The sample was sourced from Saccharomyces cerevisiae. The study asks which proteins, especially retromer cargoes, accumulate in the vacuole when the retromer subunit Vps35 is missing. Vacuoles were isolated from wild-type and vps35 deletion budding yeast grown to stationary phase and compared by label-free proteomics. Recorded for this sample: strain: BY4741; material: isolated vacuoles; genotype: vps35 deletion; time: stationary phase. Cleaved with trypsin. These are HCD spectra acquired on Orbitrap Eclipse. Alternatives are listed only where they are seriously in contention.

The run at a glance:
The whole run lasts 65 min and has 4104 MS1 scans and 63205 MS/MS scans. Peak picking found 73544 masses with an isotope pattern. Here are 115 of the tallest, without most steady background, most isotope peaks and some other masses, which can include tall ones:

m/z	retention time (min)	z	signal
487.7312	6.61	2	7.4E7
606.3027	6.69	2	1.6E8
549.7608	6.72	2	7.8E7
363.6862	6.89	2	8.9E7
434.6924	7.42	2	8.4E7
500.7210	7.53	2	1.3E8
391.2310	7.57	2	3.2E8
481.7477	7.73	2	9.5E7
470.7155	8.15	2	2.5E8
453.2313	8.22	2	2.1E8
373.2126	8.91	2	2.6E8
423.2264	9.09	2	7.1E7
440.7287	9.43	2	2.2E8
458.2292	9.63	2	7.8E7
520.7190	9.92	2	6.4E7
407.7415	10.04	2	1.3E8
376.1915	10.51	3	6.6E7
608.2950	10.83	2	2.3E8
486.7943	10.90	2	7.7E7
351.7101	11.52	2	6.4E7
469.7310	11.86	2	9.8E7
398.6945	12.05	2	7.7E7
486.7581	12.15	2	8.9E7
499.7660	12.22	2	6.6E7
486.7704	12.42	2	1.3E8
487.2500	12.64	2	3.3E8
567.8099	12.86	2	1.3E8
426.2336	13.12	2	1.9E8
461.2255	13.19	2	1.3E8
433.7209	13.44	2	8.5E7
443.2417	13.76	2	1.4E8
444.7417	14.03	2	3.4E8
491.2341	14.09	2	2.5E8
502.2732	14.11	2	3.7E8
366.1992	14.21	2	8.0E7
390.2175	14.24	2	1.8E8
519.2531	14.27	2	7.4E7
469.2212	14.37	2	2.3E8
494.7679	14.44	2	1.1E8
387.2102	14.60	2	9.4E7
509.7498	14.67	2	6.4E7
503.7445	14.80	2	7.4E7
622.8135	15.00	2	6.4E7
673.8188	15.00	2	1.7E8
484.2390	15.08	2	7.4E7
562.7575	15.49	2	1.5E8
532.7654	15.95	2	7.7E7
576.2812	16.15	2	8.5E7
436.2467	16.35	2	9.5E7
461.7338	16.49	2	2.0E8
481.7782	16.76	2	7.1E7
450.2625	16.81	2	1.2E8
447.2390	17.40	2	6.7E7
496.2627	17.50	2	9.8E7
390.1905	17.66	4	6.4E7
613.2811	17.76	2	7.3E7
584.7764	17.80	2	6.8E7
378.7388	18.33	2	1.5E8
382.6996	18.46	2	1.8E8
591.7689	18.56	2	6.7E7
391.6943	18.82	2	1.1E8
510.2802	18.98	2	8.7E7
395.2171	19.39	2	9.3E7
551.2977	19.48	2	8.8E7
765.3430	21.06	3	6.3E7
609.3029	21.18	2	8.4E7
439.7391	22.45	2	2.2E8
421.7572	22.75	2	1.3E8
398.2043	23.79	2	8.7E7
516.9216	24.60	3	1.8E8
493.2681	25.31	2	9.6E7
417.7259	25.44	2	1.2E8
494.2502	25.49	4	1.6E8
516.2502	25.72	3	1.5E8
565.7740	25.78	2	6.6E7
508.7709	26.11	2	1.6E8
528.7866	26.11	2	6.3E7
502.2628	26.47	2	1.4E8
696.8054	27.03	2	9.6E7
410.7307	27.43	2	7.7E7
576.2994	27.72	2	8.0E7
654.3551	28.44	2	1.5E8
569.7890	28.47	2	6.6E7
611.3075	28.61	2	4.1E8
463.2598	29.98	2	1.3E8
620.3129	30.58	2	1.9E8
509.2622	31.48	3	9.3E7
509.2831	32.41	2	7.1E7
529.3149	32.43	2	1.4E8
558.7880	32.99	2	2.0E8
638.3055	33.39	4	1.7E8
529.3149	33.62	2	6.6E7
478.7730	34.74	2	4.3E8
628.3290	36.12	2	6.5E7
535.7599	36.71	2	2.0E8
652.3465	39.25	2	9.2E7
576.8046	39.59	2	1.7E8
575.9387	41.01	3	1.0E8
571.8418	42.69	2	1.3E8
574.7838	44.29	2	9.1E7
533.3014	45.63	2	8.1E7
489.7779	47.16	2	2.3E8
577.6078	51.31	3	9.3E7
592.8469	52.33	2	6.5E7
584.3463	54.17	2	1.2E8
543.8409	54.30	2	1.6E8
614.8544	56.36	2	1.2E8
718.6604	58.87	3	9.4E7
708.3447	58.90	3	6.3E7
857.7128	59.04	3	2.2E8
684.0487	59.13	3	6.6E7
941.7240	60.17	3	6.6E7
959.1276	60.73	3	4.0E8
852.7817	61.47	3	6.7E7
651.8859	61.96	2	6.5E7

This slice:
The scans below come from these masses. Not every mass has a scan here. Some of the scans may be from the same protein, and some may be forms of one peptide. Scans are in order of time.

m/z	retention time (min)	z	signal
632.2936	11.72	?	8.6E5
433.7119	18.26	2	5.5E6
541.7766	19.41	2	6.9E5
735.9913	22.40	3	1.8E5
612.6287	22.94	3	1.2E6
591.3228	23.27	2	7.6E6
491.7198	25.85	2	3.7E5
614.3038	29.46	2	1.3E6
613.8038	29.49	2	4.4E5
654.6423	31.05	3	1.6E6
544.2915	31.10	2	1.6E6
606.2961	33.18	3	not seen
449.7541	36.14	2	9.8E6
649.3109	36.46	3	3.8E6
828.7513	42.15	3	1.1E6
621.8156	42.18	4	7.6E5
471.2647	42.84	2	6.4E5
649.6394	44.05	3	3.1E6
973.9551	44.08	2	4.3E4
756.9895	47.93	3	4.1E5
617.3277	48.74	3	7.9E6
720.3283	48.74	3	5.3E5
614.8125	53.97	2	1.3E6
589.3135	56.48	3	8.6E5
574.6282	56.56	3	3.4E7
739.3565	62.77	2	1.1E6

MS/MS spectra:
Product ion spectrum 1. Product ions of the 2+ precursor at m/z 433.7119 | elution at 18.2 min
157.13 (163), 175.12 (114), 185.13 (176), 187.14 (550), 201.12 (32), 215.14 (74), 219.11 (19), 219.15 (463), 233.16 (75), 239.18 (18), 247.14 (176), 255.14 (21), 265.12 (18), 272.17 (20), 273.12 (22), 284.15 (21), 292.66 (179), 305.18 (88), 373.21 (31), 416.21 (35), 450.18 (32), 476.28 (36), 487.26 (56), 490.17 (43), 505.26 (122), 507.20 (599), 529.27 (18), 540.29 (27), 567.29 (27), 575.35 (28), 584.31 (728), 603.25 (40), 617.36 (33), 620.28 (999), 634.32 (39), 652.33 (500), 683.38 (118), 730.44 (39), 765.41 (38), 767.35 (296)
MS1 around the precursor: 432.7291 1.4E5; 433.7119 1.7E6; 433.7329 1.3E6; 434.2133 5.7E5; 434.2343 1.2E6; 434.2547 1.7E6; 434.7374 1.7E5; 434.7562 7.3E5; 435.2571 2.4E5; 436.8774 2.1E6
What each peak is:
| m/z | ion |
|---|---|
| 175.12 | y1+ |
| 219.15 | a2+ |
| 247.14 | b2+ |
| 273.12 | y2-NH3+ |
| 450.18 | y3+ |
| 490.17 | y4-NH3+ |
| 507.20 | y4+ |
| 603.25 | y5-NH3+ |
| 620.28 | y5+ |
| 767.35 | y6+ |
Best hit: VFIGC(cam)DR
Probability: 0.99
Protein: Ribonuclease T2-like (RNY1, Q02933)

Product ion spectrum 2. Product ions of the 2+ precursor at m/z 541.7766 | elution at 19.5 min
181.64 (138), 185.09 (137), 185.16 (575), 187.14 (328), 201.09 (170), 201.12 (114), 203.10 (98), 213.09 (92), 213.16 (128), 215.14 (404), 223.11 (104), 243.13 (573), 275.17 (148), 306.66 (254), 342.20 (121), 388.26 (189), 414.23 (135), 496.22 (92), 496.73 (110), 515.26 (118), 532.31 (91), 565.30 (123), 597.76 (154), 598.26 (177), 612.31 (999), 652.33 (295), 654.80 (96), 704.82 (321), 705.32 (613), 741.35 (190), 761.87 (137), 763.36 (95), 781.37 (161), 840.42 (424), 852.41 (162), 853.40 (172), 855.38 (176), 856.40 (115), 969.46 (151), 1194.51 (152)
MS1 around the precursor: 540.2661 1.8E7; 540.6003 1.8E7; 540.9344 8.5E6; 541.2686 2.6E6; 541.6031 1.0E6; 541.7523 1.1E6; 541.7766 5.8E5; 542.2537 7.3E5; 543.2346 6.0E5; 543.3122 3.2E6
What each peak is:
| m/z | ion |
|---|---|
| 215.14 | a2+ |
| 243.13 | b2+ |
| 306.66 | y5++ |
| 342.20 | b3+ |
| 515.26 | y4+ |
| 612.31 | y5+ |
| 741.35 | y6+ |
| 840.42 | y7+ |
| 969.46 | y8+ |
Best hit: IEVEPPNER
Probability: 0.99
Protein: Autophagy-related protein 19 (ATG19, P35193)

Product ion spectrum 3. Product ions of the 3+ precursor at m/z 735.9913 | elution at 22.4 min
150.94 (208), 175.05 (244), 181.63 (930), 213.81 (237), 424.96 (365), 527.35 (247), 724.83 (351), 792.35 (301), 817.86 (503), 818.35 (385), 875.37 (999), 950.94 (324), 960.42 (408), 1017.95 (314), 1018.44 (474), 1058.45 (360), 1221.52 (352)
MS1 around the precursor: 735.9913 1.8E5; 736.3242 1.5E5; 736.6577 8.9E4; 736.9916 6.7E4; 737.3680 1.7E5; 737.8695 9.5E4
What each peak is:
| m/z | ion |
|---|---|
| 724.83 | y12++ |
| 792.35 | y7+ |
| 817.86 | y14++ |
| 875.37 | y15++ |
| 960.42 | y17++ |
| 1058.45 | y9+ |
| 1221.52 | y10+ |
Best hit: ATNGIDGENIYHEGSENETR
Probability: 0.90
Protein: Transcription factor IIIB 70 kDa subunit (BRF1, P29056)

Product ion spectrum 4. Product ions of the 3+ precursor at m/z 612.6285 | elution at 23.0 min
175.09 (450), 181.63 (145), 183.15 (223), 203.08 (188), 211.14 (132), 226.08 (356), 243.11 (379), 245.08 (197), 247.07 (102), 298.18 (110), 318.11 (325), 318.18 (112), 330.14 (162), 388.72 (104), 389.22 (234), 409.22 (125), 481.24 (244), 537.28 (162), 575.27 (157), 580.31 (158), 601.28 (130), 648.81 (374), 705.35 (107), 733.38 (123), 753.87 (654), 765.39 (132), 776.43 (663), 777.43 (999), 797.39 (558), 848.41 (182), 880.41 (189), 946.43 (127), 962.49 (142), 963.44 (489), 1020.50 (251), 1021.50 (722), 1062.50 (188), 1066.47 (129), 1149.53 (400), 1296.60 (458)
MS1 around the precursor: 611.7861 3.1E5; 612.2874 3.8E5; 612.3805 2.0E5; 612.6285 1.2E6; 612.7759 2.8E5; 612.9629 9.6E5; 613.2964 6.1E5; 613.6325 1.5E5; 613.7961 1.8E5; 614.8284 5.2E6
What each peak is:
| m/z | ion |
|---|---|
| 183.15 | int PI-CO |
| 211.14 | int PI |
| 226.08 | b2-NH3+ |
| 243.11 | b2+ |
| 245.08 | int DE |
| 298.18 | int SPI |
| 330.14 | b3+ |
| 575.27 | y10++ |
| 648.81 | y11++ |
| 705.35 | y12++ |
| 733.38 | y6+ |
| 753.87 | y13++ |
| 797.39 | y14++ |
| 848.41 | y7+ |
| 963.44 | y8+ |
| 1062.50 | y9+ |
| 1149.53 | y10+ |
| 1296.60 | y11+ |
Best hit: NQSPIFSVDDEQNSKK
Probability: 0.99
Protein: Ribonuclease T2-like (RNY1, Q02933)

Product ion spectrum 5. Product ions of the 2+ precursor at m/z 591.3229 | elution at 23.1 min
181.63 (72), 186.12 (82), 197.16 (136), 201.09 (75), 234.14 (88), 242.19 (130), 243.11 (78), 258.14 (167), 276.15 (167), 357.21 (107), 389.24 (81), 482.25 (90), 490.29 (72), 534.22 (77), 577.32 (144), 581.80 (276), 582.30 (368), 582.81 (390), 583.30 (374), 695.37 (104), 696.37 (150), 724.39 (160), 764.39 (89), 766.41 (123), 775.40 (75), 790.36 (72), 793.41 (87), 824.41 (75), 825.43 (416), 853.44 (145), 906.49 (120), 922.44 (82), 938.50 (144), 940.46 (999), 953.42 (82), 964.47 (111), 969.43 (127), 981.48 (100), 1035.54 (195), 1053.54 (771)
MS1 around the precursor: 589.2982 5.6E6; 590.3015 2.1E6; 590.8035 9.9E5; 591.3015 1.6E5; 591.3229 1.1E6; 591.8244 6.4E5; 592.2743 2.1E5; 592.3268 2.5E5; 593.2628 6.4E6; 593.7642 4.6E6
What each peak is:
| m/z | ion |
|---|---|
| 242.19 | b2+ |
| 258.14 | y2-H2O+ |
| 276.15 | y2+ |
| 357.21 | b3+ |
| 389.24 | y3+ |
| 490.29 | y4+ |
| 577.32 | y5+ |
| 582.81 | precursor-NH3++ |
| 724.39 | y6+ |
| 775.40 | b7-H2O+ |
| 793.41 | b7+ |
| 825.43 | y7+ |
| 906.49 | b8+ |
| 922.44 | y8-H2O+ |
| 940.46 | y8+ |
| 1035.54 | b9+ |
| 1053.54 | y9+ |
Best hit: KLDTFSTLEK
Probability: 0.99
Protein: Ribonuclease T2-like (RNY1, Q02933)

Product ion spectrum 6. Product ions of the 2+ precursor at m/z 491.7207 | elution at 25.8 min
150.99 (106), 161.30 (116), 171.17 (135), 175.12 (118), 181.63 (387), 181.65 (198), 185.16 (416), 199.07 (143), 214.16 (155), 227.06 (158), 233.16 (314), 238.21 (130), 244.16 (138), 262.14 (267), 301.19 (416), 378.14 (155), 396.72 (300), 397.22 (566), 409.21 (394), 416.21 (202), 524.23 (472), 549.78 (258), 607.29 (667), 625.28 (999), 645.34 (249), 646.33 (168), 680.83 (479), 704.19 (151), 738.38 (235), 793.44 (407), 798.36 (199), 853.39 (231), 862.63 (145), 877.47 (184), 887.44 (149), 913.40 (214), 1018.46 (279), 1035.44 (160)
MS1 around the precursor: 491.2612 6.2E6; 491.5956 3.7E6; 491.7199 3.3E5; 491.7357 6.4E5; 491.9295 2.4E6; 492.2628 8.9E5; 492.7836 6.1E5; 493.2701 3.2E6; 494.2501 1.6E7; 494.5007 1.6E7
What each peak is:
| m/z | ion |
|---|---|
| 227.06 | b2-H2O+ |
| 262.14 | y2+ |
| 409.21 | y3+ |
| 524.23 | y4+ |
| 625.28 | y5+ |
| 853.39 | y7+ |
Best hit: EDITDFDK
Probability: 0.99
Protein: Altered inheritance of mitochondria protein 9, mitochondrial (AIM9, P40053)

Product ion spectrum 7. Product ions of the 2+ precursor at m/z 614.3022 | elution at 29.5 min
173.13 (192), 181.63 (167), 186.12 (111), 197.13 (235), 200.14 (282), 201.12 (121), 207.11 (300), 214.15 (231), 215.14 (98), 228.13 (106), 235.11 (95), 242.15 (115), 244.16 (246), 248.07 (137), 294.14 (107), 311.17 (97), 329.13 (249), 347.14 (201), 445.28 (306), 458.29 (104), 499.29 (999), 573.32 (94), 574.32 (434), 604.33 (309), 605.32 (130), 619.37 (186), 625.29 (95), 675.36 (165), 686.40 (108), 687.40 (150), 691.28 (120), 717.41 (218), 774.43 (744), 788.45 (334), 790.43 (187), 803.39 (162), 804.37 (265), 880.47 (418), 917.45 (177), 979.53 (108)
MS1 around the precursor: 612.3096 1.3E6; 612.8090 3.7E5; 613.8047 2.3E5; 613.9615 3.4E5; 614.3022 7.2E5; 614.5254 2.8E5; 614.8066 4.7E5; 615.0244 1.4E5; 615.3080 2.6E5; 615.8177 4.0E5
What each peak is:
| m/z | ion |
|---|---|
| 248.07 | b2+ |
| 329.13 | b3-H2O+ |
| 347.14 | b3+ |
| 604.33 | y6+ |
| 717.41 | y7+ |
| 880.47 | y8+ |
| 979.53 | y9+ |
Best hit: C(cam)SVYIGEGTLK picked at isotope +1
Probability: 0.65
Competing matches: other (confidence 0.35)
Protein: Autophagy-related protein 19 (ATG19, P35193), if the peptide is right

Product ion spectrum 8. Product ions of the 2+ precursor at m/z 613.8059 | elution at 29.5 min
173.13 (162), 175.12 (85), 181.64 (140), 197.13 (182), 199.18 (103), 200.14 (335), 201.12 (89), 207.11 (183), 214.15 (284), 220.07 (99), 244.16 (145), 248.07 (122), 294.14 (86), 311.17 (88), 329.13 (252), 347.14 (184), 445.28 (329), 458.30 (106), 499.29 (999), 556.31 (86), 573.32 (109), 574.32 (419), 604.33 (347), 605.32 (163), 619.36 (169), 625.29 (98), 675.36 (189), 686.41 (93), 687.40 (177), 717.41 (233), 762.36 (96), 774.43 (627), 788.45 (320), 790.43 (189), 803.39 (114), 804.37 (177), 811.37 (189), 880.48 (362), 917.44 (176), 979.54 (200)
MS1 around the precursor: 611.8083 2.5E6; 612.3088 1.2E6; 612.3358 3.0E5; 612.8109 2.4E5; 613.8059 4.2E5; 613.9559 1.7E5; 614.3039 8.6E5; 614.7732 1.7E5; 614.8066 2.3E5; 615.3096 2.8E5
What each peak is:
| m/z | ion |
|---|---|
| 220.07 | a2+ |
| 248.07 | b2+ |
| 329.13 | b3-H2O+ |
| 347.14 | b3+ |
| 604.33 | y6+ |
| 717.41 | y7+ |
| 880.48 | y8+ |
| 979.54 | y9+ |
Best hit: C(cam)SVYIGEGTLK
Probability: 0.90
Protein: Autophagy-related protein 19 (ATG19, P35193)

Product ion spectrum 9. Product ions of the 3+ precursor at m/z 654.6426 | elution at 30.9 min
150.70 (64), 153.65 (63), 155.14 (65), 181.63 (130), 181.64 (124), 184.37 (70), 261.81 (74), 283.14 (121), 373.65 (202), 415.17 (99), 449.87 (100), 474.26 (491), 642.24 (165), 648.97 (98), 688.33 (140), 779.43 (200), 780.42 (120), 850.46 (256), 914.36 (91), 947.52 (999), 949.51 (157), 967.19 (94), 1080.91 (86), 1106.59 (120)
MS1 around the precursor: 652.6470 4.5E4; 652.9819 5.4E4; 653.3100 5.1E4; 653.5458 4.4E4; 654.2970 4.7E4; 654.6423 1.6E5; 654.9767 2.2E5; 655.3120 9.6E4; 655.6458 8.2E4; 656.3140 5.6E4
What each peak is:
| m/z | ion |
|---|---|
| 283.14 | int PAN |
| 474.26 | y8++ |
| 642.24 | b5+ |
| 648.97 | precursor-NH3+++ |
| 688.33 | int PANYEL |
| 779.43 | y6+ |
| 850.46 | y7+ |
| 914.36 | b8+ |
| 947.52 | y8+ |
Best hit: NGHWM(ox)SQGTPANYELIK
Probability: 0.90
Protein: Ribonuclease T2-like (RNY1, Q02933)

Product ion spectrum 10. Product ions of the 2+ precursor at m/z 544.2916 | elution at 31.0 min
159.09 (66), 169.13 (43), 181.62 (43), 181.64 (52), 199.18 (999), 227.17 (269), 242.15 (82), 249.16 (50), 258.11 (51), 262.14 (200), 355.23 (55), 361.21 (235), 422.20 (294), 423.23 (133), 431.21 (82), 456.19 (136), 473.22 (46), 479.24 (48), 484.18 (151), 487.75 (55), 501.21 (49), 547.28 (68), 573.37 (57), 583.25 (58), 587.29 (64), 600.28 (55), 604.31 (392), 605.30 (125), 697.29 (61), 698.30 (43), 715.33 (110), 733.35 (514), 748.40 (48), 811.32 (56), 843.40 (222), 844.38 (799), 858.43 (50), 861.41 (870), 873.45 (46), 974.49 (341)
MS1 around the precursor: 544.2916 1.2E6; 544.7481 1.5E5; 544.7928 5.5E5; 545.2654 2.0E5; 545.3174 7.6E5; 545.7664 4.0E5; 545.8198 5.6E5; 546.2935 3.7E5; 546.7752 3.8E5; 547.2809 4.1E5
What each peak is:
| m/z | ion |
|---|---|
| 159.09 | W immonium |
| 199.18 | a2+ |
| 227.17 | b2+ |
| 242.15 | int LQ |
| 258.11 | int QE |
| 262.14 | y2+ |
| 355.23 | b3+ |
| 361.21 | y3+ |
| 422.20 | y7-H2O++ |
| 431.21 | y7++ |
| 479.24 | y8-NH3++ |
| 487.75 | y8++ |
| 501.21 | int QEGW |
| 547.28 | y4+ |
| 604.31 | y5+ |
| 733.35 | y6+ |
| 843.40 | y7-H2O+ |
| 844.38 | y7-NH3+ |
| 861.41 | y7+ |
| 974.49 | y8+ |
Best hit: LLQEGWVDK
Probability: 0.99
Protein: SAGA complex subunit SUS1 (SUS1, Q6WNK7)

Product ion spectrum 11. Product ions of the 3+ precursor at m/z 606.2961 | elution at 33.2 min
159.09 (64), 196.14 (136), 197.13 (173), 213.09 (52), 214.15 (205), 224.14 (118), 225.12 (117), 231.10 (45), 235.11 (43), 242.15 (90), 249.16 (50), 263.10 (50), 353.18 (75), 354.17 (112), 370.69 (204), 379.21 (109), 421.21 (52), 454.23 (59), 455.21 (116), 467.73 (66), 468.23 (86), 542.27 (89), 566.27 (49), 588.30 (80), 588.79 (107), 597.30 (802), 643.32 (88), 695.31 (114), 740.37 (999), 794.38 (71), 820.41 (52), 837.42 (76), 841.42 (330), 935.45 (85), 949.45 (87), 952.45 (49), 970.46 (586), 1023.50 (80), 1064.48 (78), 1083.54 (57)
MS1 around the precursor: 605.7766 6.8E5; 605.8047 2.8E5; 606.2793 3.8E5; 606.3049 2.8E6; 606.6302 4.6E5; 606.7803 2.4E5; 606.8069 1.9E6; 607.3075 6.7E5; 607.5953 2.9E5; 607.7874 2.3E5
What each peak is:
| m/z | ion |
|---|---|
| 159.09 | W immonium |
| 566.27 | b5+ |
| 695.31 | b6+ |
| 794.38 | b7+ |
| 837.42 | y6+ |
| 1023.50 | y7+ |
Best hit: HNSLNEVWYYNHLK
Probability: 0.90
Protein: Ribonuclease T2-like (RNY1, Q02933)

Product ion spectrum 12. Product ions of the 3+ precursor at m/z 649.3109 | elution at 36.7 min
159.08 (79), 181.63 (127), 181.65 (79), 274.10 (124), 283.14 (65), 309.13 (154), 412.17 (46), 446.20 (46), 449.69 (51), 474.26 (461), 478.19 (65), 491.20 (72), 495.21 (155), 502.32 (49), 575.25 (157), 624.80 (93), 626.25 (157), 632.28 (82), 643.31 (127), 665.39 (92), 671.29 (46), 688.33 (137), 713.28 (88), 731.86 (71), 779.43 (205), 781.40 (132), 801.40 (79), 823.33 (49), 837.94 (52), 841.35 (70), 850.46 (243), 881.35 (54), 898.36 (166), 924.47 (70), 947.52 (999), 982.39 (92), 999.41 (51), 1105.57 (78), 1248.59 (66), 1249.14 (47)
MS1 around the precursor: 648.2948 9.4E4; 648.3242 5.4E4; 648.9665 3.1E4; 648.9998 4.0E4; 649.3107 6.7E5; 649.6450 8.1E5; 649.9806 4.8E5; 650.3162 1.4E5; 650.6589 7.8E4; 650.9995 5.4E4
Against scan 9, the neutral mass is about 16.00 Da lighter. Shared peaks include scan 9's y6+, y7+, y8+ and y8++. Moved by the same mass: scan 9's b5+ to 626.25, b8+ to 898.36.
What each peak is:
| m/z | ion |
|---|---|
| 159.08 | int GT |
| 283.14 | int PAN |
| 309.13 | b3+ |
| 412.17 | b7-H2O++ |
| 449.69 | b8++ |
| 474.26 | y8++ |
| 478.19 | int ANYE |
| 491.20 | b9-H2O++ |
| 495.21 | b4+ |
| 502.32 | y4+ |
| 575.25 | b11-H2O++ |
| 626.25 | b5+ |
| 643.31 | precursor-H2O+++ |
| 665.39 | y5+ |
| 688.33 | int PANYEL |
| 713.28 | b6+ |
| 779.43 | y6+ |
| 823.33 | b7-H2O+ |
| 841.35 | b7+ |
| 850.46 | y7+ |
| 898.36 | b8+ |
| 947.52 | y8+ |
| 982.39 | b9-NH3+ |
| 999.41 | b9+ |
| 1105.57 | y10+ |
Best hit: NGHWMSQGTPANYELIK
Probability: 0.99
Protein: Ribonuclease T2-like (RNY1, Q02933)

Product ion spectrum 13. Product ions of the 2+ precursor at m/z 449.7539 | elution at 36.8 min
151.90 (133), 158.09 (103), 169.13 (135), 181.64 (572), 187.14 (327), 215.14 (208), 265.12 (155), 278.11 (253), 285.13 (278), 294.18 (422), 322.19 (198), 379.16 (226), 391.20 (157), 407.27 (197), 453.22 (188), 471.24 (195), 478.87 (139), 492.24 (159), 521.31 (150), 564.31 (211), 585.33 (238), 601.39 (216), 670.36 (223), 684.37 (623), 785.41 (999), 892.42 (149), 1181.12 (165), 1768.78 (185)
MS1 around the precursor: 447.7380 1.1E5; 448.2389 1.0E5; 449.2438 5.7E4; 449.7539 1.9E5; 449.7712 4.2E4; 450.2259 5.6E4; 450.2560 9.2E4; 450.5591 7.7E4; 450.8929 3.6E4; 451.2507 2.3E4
What each peak is:
| m/z | ion |
|---|---|
| 187.14 | a2+ |
| 215.14 | b2+ |
| 278.11 | int YN |
| 294.18 | y2+ |
| 379.16 | int TYN |
| 407.27 | y3+ |
| 492.24 | b4+ |
| 521.31 | y4+ |
| 684.37 | y5+ |
| 785.41 | y6+ |
Best hit: ITYNLFK
Probability: 0.99
Protein: Ribonuclease T2-like (RNY1, Q02933)

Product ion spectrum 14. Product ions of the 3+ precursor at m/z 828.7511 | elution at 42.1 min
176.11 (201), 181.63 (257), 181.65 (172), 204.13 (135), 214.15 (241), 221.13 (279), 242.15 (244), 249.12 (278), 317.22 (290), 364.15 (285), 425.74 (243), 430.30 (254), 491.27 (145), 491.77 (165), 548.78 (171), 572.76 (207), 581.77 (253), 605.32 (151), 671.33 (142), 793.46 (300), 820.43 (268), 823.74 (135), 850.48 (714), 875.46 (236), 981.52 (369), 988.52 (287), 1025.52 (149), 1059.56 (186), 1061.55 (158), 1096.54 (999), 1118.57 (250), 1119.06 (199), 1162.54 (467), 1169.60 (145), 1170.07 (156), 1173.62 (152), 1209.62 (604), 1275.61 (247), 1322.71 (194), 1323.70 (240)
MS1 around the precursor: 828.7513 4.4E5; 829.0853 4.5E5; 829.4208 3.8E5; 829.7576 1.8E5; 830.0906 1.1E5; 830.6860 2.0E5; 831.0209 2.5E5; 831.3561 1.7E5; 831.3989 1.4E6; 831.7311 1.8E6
What each peak is:
| m/z | ion |
|---|---|
| 214.15 | int QI-CO |
| 221.13 | a2+ |
| 242.15 | int QI |
| 249.12 | b2+ |
| 317.22 | y3+ |
| 364.15 | b3+ |
| 425.74 | y8++ |
| 430.30 | y4+ |
| 491.27 | y9++ |
| 491.77 | y9++ isotope |
| 548.78 | y10++ |
| 572.76 | b11-H2O++ |
| 581.77 | b11++ |
| 605.32 | y11++ |
| 793.46 | y7+ |
| 850.48 | y8+ |
| 875.46 | y16++ |
| 981.52 | y9+ |
| 1025.52 | y19++ |
| 1096.54 | y10+ |
| 1118.57 | y21++ |
| 1162.54 | b11+ |
| 1209.62 | y11+ |
| 1275.61 | b12+ |
| 1322.71 | y12+ |
| 1323.70 | y12+ isotope |
Best hit: FTDAGDKPTTQIIDMGPHEIGIK
Probability: 0.99
Protein: Autophagy-related protein 19 (ATG19, P35193)

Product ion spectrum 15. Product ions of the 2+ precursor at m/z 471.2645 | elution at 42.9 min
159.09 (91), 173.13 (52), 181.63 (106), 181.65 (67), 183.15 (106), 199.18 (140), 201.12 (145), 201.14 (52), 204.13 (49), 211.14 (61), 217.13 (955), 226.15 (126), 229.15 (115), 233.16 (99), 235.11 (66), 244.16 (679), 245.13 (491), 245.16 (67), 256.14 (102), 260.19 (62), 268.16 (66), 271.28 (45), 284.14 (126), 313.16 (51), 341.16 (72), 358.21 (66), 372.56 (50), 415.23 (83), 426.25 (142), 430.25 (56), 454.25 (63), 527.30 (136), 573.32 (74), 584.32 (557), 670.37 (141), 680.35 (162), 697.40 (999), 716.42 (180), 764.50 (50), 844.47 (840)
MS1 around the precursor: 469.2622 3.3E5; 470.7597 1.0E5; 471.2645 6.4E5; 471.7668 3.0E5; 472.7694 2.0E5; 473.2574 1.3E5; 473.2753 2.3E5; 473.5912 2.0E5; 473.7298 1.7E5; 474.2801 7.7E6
What each peak is:
| m/z | ion |
|---|---|
| 159.09 | W immonium |
| 217.13 | a2+ |
| 226.15 | y2-H2O+ |
| 244.16 | y2+ |
| 245.13 | b2+ |
| 256.14 | int PW-CO |
| 268.16 | int LGP |
| 284.14 | int PW |
| 341.16 | int GPW |
| 358.21 | b3+ |
| 415.23 | b4+ |
| 430.25 | y3+ |
| 454.25 | int LGPW |
| 527.30 | y4+ |
| 584.32 | y5+ |
| 680.35 | b6-H2O+ |
| 697.40 | y6+ |
| 844.47 | y7+ |
Best hit: PFLGPWPK
Probability: 0.99
Protein: Altered inheritance of mitochondria protein 9, mitochondrial (AIM9, P40053)

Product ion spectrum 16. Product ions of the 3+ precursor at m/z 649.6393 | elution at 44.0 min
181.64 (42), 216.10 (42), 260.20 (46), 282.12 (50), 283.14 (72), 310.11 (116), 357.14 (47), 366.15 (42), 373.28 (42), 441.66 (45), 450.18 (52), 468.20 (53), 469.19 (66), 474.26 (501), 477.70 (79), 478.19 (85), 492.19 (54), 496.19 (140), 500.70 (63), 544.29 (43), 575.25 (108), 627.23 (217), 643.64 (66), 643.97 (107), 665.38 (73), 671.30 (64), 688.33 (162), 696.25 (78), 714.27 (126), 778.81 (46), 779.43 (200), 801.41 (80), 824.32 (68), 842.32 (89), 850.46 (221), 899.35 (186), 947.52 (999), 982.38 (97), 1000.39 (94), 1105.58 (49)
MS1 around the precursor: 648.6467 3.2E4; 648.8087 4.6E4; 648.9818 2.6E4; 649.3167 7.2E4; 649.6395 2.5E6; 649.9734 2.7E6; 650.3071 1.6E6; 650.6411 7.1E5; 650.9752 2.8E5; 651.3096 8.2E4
Against scan 12, the neutral mass is about 0.99 Da heavier. The peaks in common include scan 12's y5+, y6+, y7+, y8+, y8++ and y10+. Moved by the same mass: that scan's b3+ to 310.11, b4+ to 496.19, b5+ to 627.23, b6+ to 714.27, b7+ to 842.32.
What each peak is:
| m/z | ion |
|---|---|
| 216.10 | int SQ |
| 260.20 | y2+ |
| 282.12 | a3+ |
| 283.14 | int PAN |
| 310.11 | b3+ |
| 373.28 | y3+ |
| 441.66 | b8-NH3++ |
| 450.18 | b8++ |
| 468.20 | a4+ |
| 474.26 | y8++ |
| 478.19 | int ANYE |
| 492.19 | b9-NH3++ |
| 496.19 | b4+ |
| 500.70 | b9++ |
| 544.29 | y10-H2O++ |
| 575.25 | int PANYE |
| 627.23 | b5+ |
| 643.64 | precursor-H2O+++ |
| 643.97 | precursor-H2O+++ isotope |
| 665.38 | y5+ |
| 688.33 | int PANYEL |
| 696.25 | b6-H2O+ |
| 714.27 | b6+ |
| 778.81 | b14-H2O++ |
| 779.43 | y6+ |
| 824.32 | b7-H2O+ |
| 842.32 | b7+ |
| 850.46 | y7+ |
| 899.35 | b8+ |
| 947.52 | y8+ |
| 982.38 | b9-H2O+ |
| 1000.39 | b9+ |
| 1105.58 | y10+ |
Best hit: N(deam)GHWMSQGTPANYELIK
Probability: 0.95
Protein: Ribonuclease T2-like (RNY1, Q02933)

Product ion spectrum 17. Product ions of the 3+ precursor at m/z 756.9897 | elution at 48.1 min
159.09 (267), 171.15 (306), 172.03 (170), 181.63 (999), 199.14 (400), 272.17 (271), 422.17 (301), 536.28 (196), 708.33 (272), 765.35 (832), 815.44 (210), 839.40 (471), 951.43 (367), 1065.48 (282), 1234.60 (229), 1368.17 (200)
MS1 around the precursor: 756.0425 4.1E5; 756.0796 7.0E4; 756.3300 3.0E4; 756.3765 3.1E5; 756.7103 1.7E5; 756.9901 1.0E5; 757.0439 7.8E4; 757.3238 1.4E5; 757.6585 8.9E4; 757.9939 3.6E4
What each peak is:
| m/z | ion |
|---|---|
| 159.09 | W immonium |
| 272.17 | y2+ |
| 422.17 | int YSGN |
| 536.28 | y4+ |
| 708.33 | y6+ |
| 765.35 | y7+ |
| 951.43 | y8+ |
| 1065.48 | y9+ |
Best hit: GGDGYIGYSGNYNWGGDTYPR
Probability: 0.90
Protein: Ribonuclease T2-like (RNY1, Q02933)

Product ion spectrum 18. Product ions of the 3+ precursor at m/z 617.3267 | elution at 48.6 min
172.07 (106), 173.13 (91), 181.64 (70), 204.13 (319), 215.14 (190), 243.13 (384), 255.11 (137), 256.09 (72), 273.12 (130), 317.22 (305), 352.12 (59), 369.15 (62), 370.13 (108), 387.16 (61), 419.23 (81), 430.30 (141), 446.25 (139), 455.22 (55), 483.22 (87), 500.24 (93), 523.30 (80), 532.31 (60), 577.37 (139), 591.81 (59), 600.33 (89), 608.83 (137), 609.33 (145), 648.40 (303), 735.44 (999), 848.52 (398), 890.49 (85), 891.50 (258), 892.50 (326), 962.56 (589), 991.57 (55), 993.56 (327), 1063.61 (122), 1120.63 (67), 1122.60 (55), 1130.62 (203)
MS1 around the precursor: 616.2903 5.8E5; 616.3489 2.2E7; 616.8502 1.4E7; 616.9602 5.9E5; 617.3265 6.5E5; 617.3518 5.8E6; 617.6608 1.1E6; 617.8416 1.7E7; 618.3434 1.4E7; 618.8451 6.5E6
What each peak is:
| m/z | ion |
|---|---|
| 173.13 | a2+ |
| 735.44 | y6-H2O+ |
Best hit: SLQIDDVYYLLHDKK
Probability: 0.60
Competing matches: other (confidence 0.40)
Protein: Ribonuclease T2-like (RNY1, Q02933), if the peptide is right

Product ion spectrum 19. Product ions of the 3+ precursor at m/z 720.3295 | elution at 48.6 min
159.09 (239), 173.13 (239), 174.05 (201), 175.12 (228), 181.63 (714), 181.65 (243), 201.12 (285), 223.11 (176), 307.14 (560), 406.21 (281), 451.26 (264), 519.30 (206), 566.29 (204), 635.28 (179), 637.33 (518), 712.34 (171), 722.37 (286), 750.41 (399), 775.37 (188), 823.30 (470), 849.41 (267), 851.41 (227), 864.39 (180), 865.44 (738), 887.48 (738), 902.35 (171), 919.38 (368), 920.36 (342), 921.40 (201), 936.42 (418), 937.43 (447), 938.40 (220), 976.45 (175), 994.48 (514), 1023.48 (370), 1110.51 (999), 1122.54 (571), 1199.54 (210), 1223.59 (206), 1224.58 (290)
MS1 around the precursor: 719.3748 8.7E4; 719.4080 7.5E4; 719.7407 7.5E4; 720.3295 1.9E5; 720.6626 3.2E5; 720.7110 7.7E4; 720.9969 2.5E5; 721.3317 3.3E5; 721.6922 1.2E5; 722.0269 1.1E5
What each peak is:
| m/z | ion |
|---|---|
| 307.14 | y2+ |
| 406.21 | y3+ |
| 519.30 | y4+ |
| 823.30 | b7+ |
| 849.41 | y7+ |
| 1023.48 | y9+ |
| 1110.51 | y10+ |
| 1223.59 | y11+ |
Best hit: TNQGFC(cam)DIISSSSNELVC(cam)K
Probability: 0.90
Protein: Ribonuclease T2-like (RNY1, Q02933)

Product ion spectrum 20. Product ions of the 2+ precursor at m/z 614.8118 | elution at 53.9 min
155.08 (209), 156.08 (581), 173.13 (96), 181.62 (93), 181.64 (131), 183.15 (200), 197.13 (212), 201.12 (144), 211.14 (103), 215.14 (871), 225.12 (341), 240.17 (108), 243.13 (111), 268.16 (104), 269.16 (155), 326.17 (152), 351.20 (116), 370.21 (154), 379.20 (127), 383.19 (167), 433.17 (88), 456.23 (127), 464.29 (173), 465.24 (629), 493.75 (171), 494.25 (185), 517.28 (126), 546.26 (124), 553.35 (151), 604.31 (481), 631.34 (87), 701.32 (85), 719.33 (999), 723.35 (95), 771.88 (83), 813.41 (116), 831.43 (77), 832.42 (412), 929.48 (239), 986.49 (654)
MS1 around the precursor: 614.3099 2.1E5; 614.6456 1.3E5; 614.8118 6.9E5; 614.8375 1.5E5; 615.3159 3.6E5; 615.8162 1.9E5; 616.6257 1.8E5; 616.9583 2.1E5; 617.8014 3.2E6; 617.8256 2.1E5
What each peak is:
| m/z | ion |
|---|---|
| 155.08 | int GP |
| 156.08 | y1+ |
| 183.15 | int PL-CO |
| 211.14 | int PL |
| 215.14 | a2+ |
| 225.12 | b2-H2O+ |
| 243.13 | b2+ |
| 268.16 | int LGP |
| 269.16 | y2+ |
| 326.17 | int PLD |
| 370.21 | y3+ |
| 379.20 | b4-H2O+ |
| 383.19 | int GPLD |
| 456.23 | y8-H2O++ |
| 465.24 | y8++ |
| 493.75 | y9++ |
| 494.25 | y9++ isotope |
| 517.28 | y4+ |
| 604.31 | y5+ |
| 701.32 | y6-H2O+ |
| 719.33 | y6+ |
| 832.42 | y7+ |
| 929.48 | y8+ |
| 986.49 | y9+ |
Best hit: ELGPLDSFTIH
Probability: 0.99
Protein: Ribonuclease T2-like (RNY1, Q02933)

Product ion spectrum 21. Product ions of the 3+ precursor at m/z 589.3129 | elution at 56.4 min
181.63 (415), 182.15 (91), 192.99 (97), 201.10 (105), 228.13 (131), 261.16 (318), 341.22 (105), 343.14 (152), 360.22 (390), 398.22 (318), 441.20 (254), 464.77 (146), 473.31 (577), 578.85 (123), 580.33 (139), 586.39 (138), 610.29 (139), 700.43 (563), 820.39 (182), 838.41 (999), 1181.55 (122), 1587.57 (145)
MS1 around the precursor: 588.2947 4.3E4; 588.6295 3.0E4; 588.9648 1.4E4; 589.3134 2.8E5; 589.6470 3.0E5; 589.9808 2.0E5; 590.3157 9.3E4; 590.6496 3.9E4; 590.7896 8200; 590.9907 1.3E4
What each peak is:
| m/z | ion |
|---|---|
| 228.13 | int NI |
| 261.16 | b2+ |
| 341.22 | int NII |
| 343.14 | int PMN |
| 360.22 | y3+ |
| 398.22 | b3+ |
| 441.20 | int PDLD |
| 464.77 | y8++ |
| 473.31 | y4+ |
| 586.39 | y5+ |
| 610.29 | b5+ |
| 700.43 | y6+ |
| 820.39 | b7-H2O+ |
| 838.41 | b7+ |
Best hit: LFHPDLDPMNIIVNK
Probability: 0.99
Protein: Altered inheritance of mitochondria protein 9, mitochondrial (AIM9, P40053)

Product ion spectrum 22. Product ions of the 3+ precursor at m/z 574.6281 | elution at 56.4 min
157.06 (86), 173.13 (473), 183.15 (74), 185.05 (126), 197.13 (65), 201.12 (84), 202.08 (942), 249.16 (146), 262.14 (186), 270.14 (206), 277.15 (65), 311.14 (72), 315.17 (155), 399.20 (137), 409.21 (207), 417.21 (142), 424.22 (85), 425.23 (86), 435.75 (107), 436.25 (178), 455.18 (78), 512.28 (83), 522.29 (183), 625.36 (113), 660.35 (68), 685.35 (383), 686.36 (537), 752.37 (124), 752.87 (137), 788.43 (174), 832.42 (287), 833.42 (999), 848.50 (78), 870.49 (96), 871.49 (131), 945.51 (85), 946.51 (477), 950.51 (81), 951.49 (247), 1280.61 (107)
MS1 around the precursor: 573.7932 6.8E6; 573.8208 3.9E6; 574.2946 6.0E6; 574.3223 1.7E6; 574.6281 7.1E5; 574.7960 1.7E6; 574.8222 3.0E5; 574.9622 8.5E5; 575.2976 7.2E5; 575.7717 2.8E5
What each peak is:
| m/z | ion |
|---|---|
| 173.13 | a2+ |
| 201.12 | b2+ |
| 262.14 | y2+ |
| 399.20 | y3+ |
| 512.28 | y4+ |
| 625.36 | y5+ |
| 752.37 | y12-H2O++ |
| 752.87 | y12-NH3++ |
| 788.43 | y6+ |
| 951.49 | y7+ |
| 1280.61 | y10+ |
Best hit: SLQIDDVYYLLHDK
Probability: 0.99
Protein: Ribonuclease T2-like (RNY1, Q02933)
Looks chimeric with: SNIFYLFDK, 2+, precursor 573.79. Ions: b2+ 202.08, b3+ 315.17, y3+ 409.21, y4+ 522.29, y5+ 685.35, y6+ 832.42, y7+ 945.51

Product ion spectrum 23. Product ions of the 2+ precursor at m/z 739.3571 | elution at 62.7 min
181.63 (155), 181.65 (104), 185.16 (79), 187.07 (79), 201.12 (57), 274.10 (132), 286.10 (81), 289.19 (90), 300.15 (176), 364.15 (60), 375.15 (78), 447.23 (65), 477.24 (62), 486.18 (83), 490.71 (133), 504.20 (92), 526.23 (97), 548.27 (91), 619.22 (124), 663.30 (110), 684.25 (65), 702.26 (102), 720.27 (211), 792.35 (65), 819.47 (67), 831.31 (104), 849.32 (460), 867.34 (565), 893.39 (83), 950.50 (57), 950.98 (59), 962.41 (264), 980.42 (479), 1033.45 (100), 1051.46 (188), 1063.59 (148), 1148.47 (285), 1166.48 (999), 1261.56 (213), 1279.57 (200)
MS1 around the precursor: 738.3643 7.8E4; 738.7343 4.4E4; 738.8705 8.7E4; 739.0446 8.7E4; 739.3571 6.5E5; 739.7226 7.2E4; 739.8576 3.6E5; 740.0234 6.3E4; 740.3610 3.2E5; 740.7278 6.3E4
What each peak is: no assignments
Best hit: no reliable match

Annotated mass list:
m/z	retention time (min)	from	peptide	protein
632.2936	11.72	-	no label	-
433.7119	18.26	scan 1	VFIGC(cam)DR	RNY1
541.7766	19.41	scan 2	IEVEPPNER	ATG19
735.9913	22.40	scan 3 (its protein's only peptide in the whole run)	ATNGIDGENIYHEGSENETR	BRF1 (rests on one peptide)
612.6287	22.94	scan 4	NQSPIFSVDDEQNSKK	RNY1
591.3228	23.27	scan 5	KLDTFSTLEK	RNY1
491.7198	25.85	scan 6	EDITDFDK	AIM9
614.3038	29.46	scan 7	C(cam)SVYIGEGTLK picked at isotope +1 (uncertain)	ATG19, if the peptide is right
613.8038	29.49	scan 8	C(cam)SVYIGEGTLK	ATG19
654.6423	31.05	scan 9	NGHWM(ox)SQGTPANYELIK	RNY1
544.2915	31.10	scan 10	LLQEGWVDK	SUS1
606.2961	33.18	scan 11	HNSLNEVWYYNHLK	RNY1
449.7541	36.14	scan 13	ITYNLFK	RNY1
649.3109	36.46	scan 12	NGHWMSQGTPANYELIK	RNY1
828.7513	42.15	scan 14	FTDAGDKPTTQIIDMGPHEIGIK	ATG19
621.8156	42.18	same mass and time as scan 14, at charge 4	FTDAGDKPTTQIIDMGPHEIGIK	ATG19
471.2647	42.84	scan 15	PFLGPWPK	AIM9
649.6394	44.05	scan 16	N(deam)GHWMSQGTPANYELIK	RNY1
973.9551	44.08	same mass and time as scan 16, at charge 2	N(deam)GHWMSQGTPANYELIK	RNY1
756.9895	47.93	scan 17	GGDGYIGYSGNYNWGGDTYPR	RNY1
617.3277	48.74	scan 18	SLQIDDVYYLLHDKK (uncertain)	RNY1, if the peptide is right
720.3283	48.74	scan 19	TNQGFC(cam)DIISSSSNELVC(cam)K	RNY1
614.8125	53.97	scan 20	ELGPLDSFTIH	RNY1
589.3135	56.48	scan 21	LFHPDLDPMNIIVNK	AIM9
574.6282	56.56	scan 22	SLQIDDVYYLLHDK	RNY1
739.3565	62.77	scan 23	no label	-

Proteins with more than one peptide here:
- Scans 1, 4, 5, 9, 11, 12, 13, 16, 17, 19, 20 and 22: 10 peptides of Ribonuclease T2-like (RNY1, Q02933). These scans cover residues 77-87, 105-118, 192-208, 237-257, 325-341, 351-369, 386-406 and 409-424 of its 434 residues. Scan 18 may belong here too.
- Scans 2, 8 and 14: 3 peptides of Autophagy-related protein 19 (ATG19, P35193). These scans cover residues 90-100, 252-260 and 293-315 of its 415 residues. Scan 7 may belong here too.
- Scans 6, 15 and 21: 3 peptides of Altered inheritance of mitochondria protein 9, mitochondrial (AIM9, P40053). These scans cover residues 331-338, 413-427 and 466-473 of its 627 residues.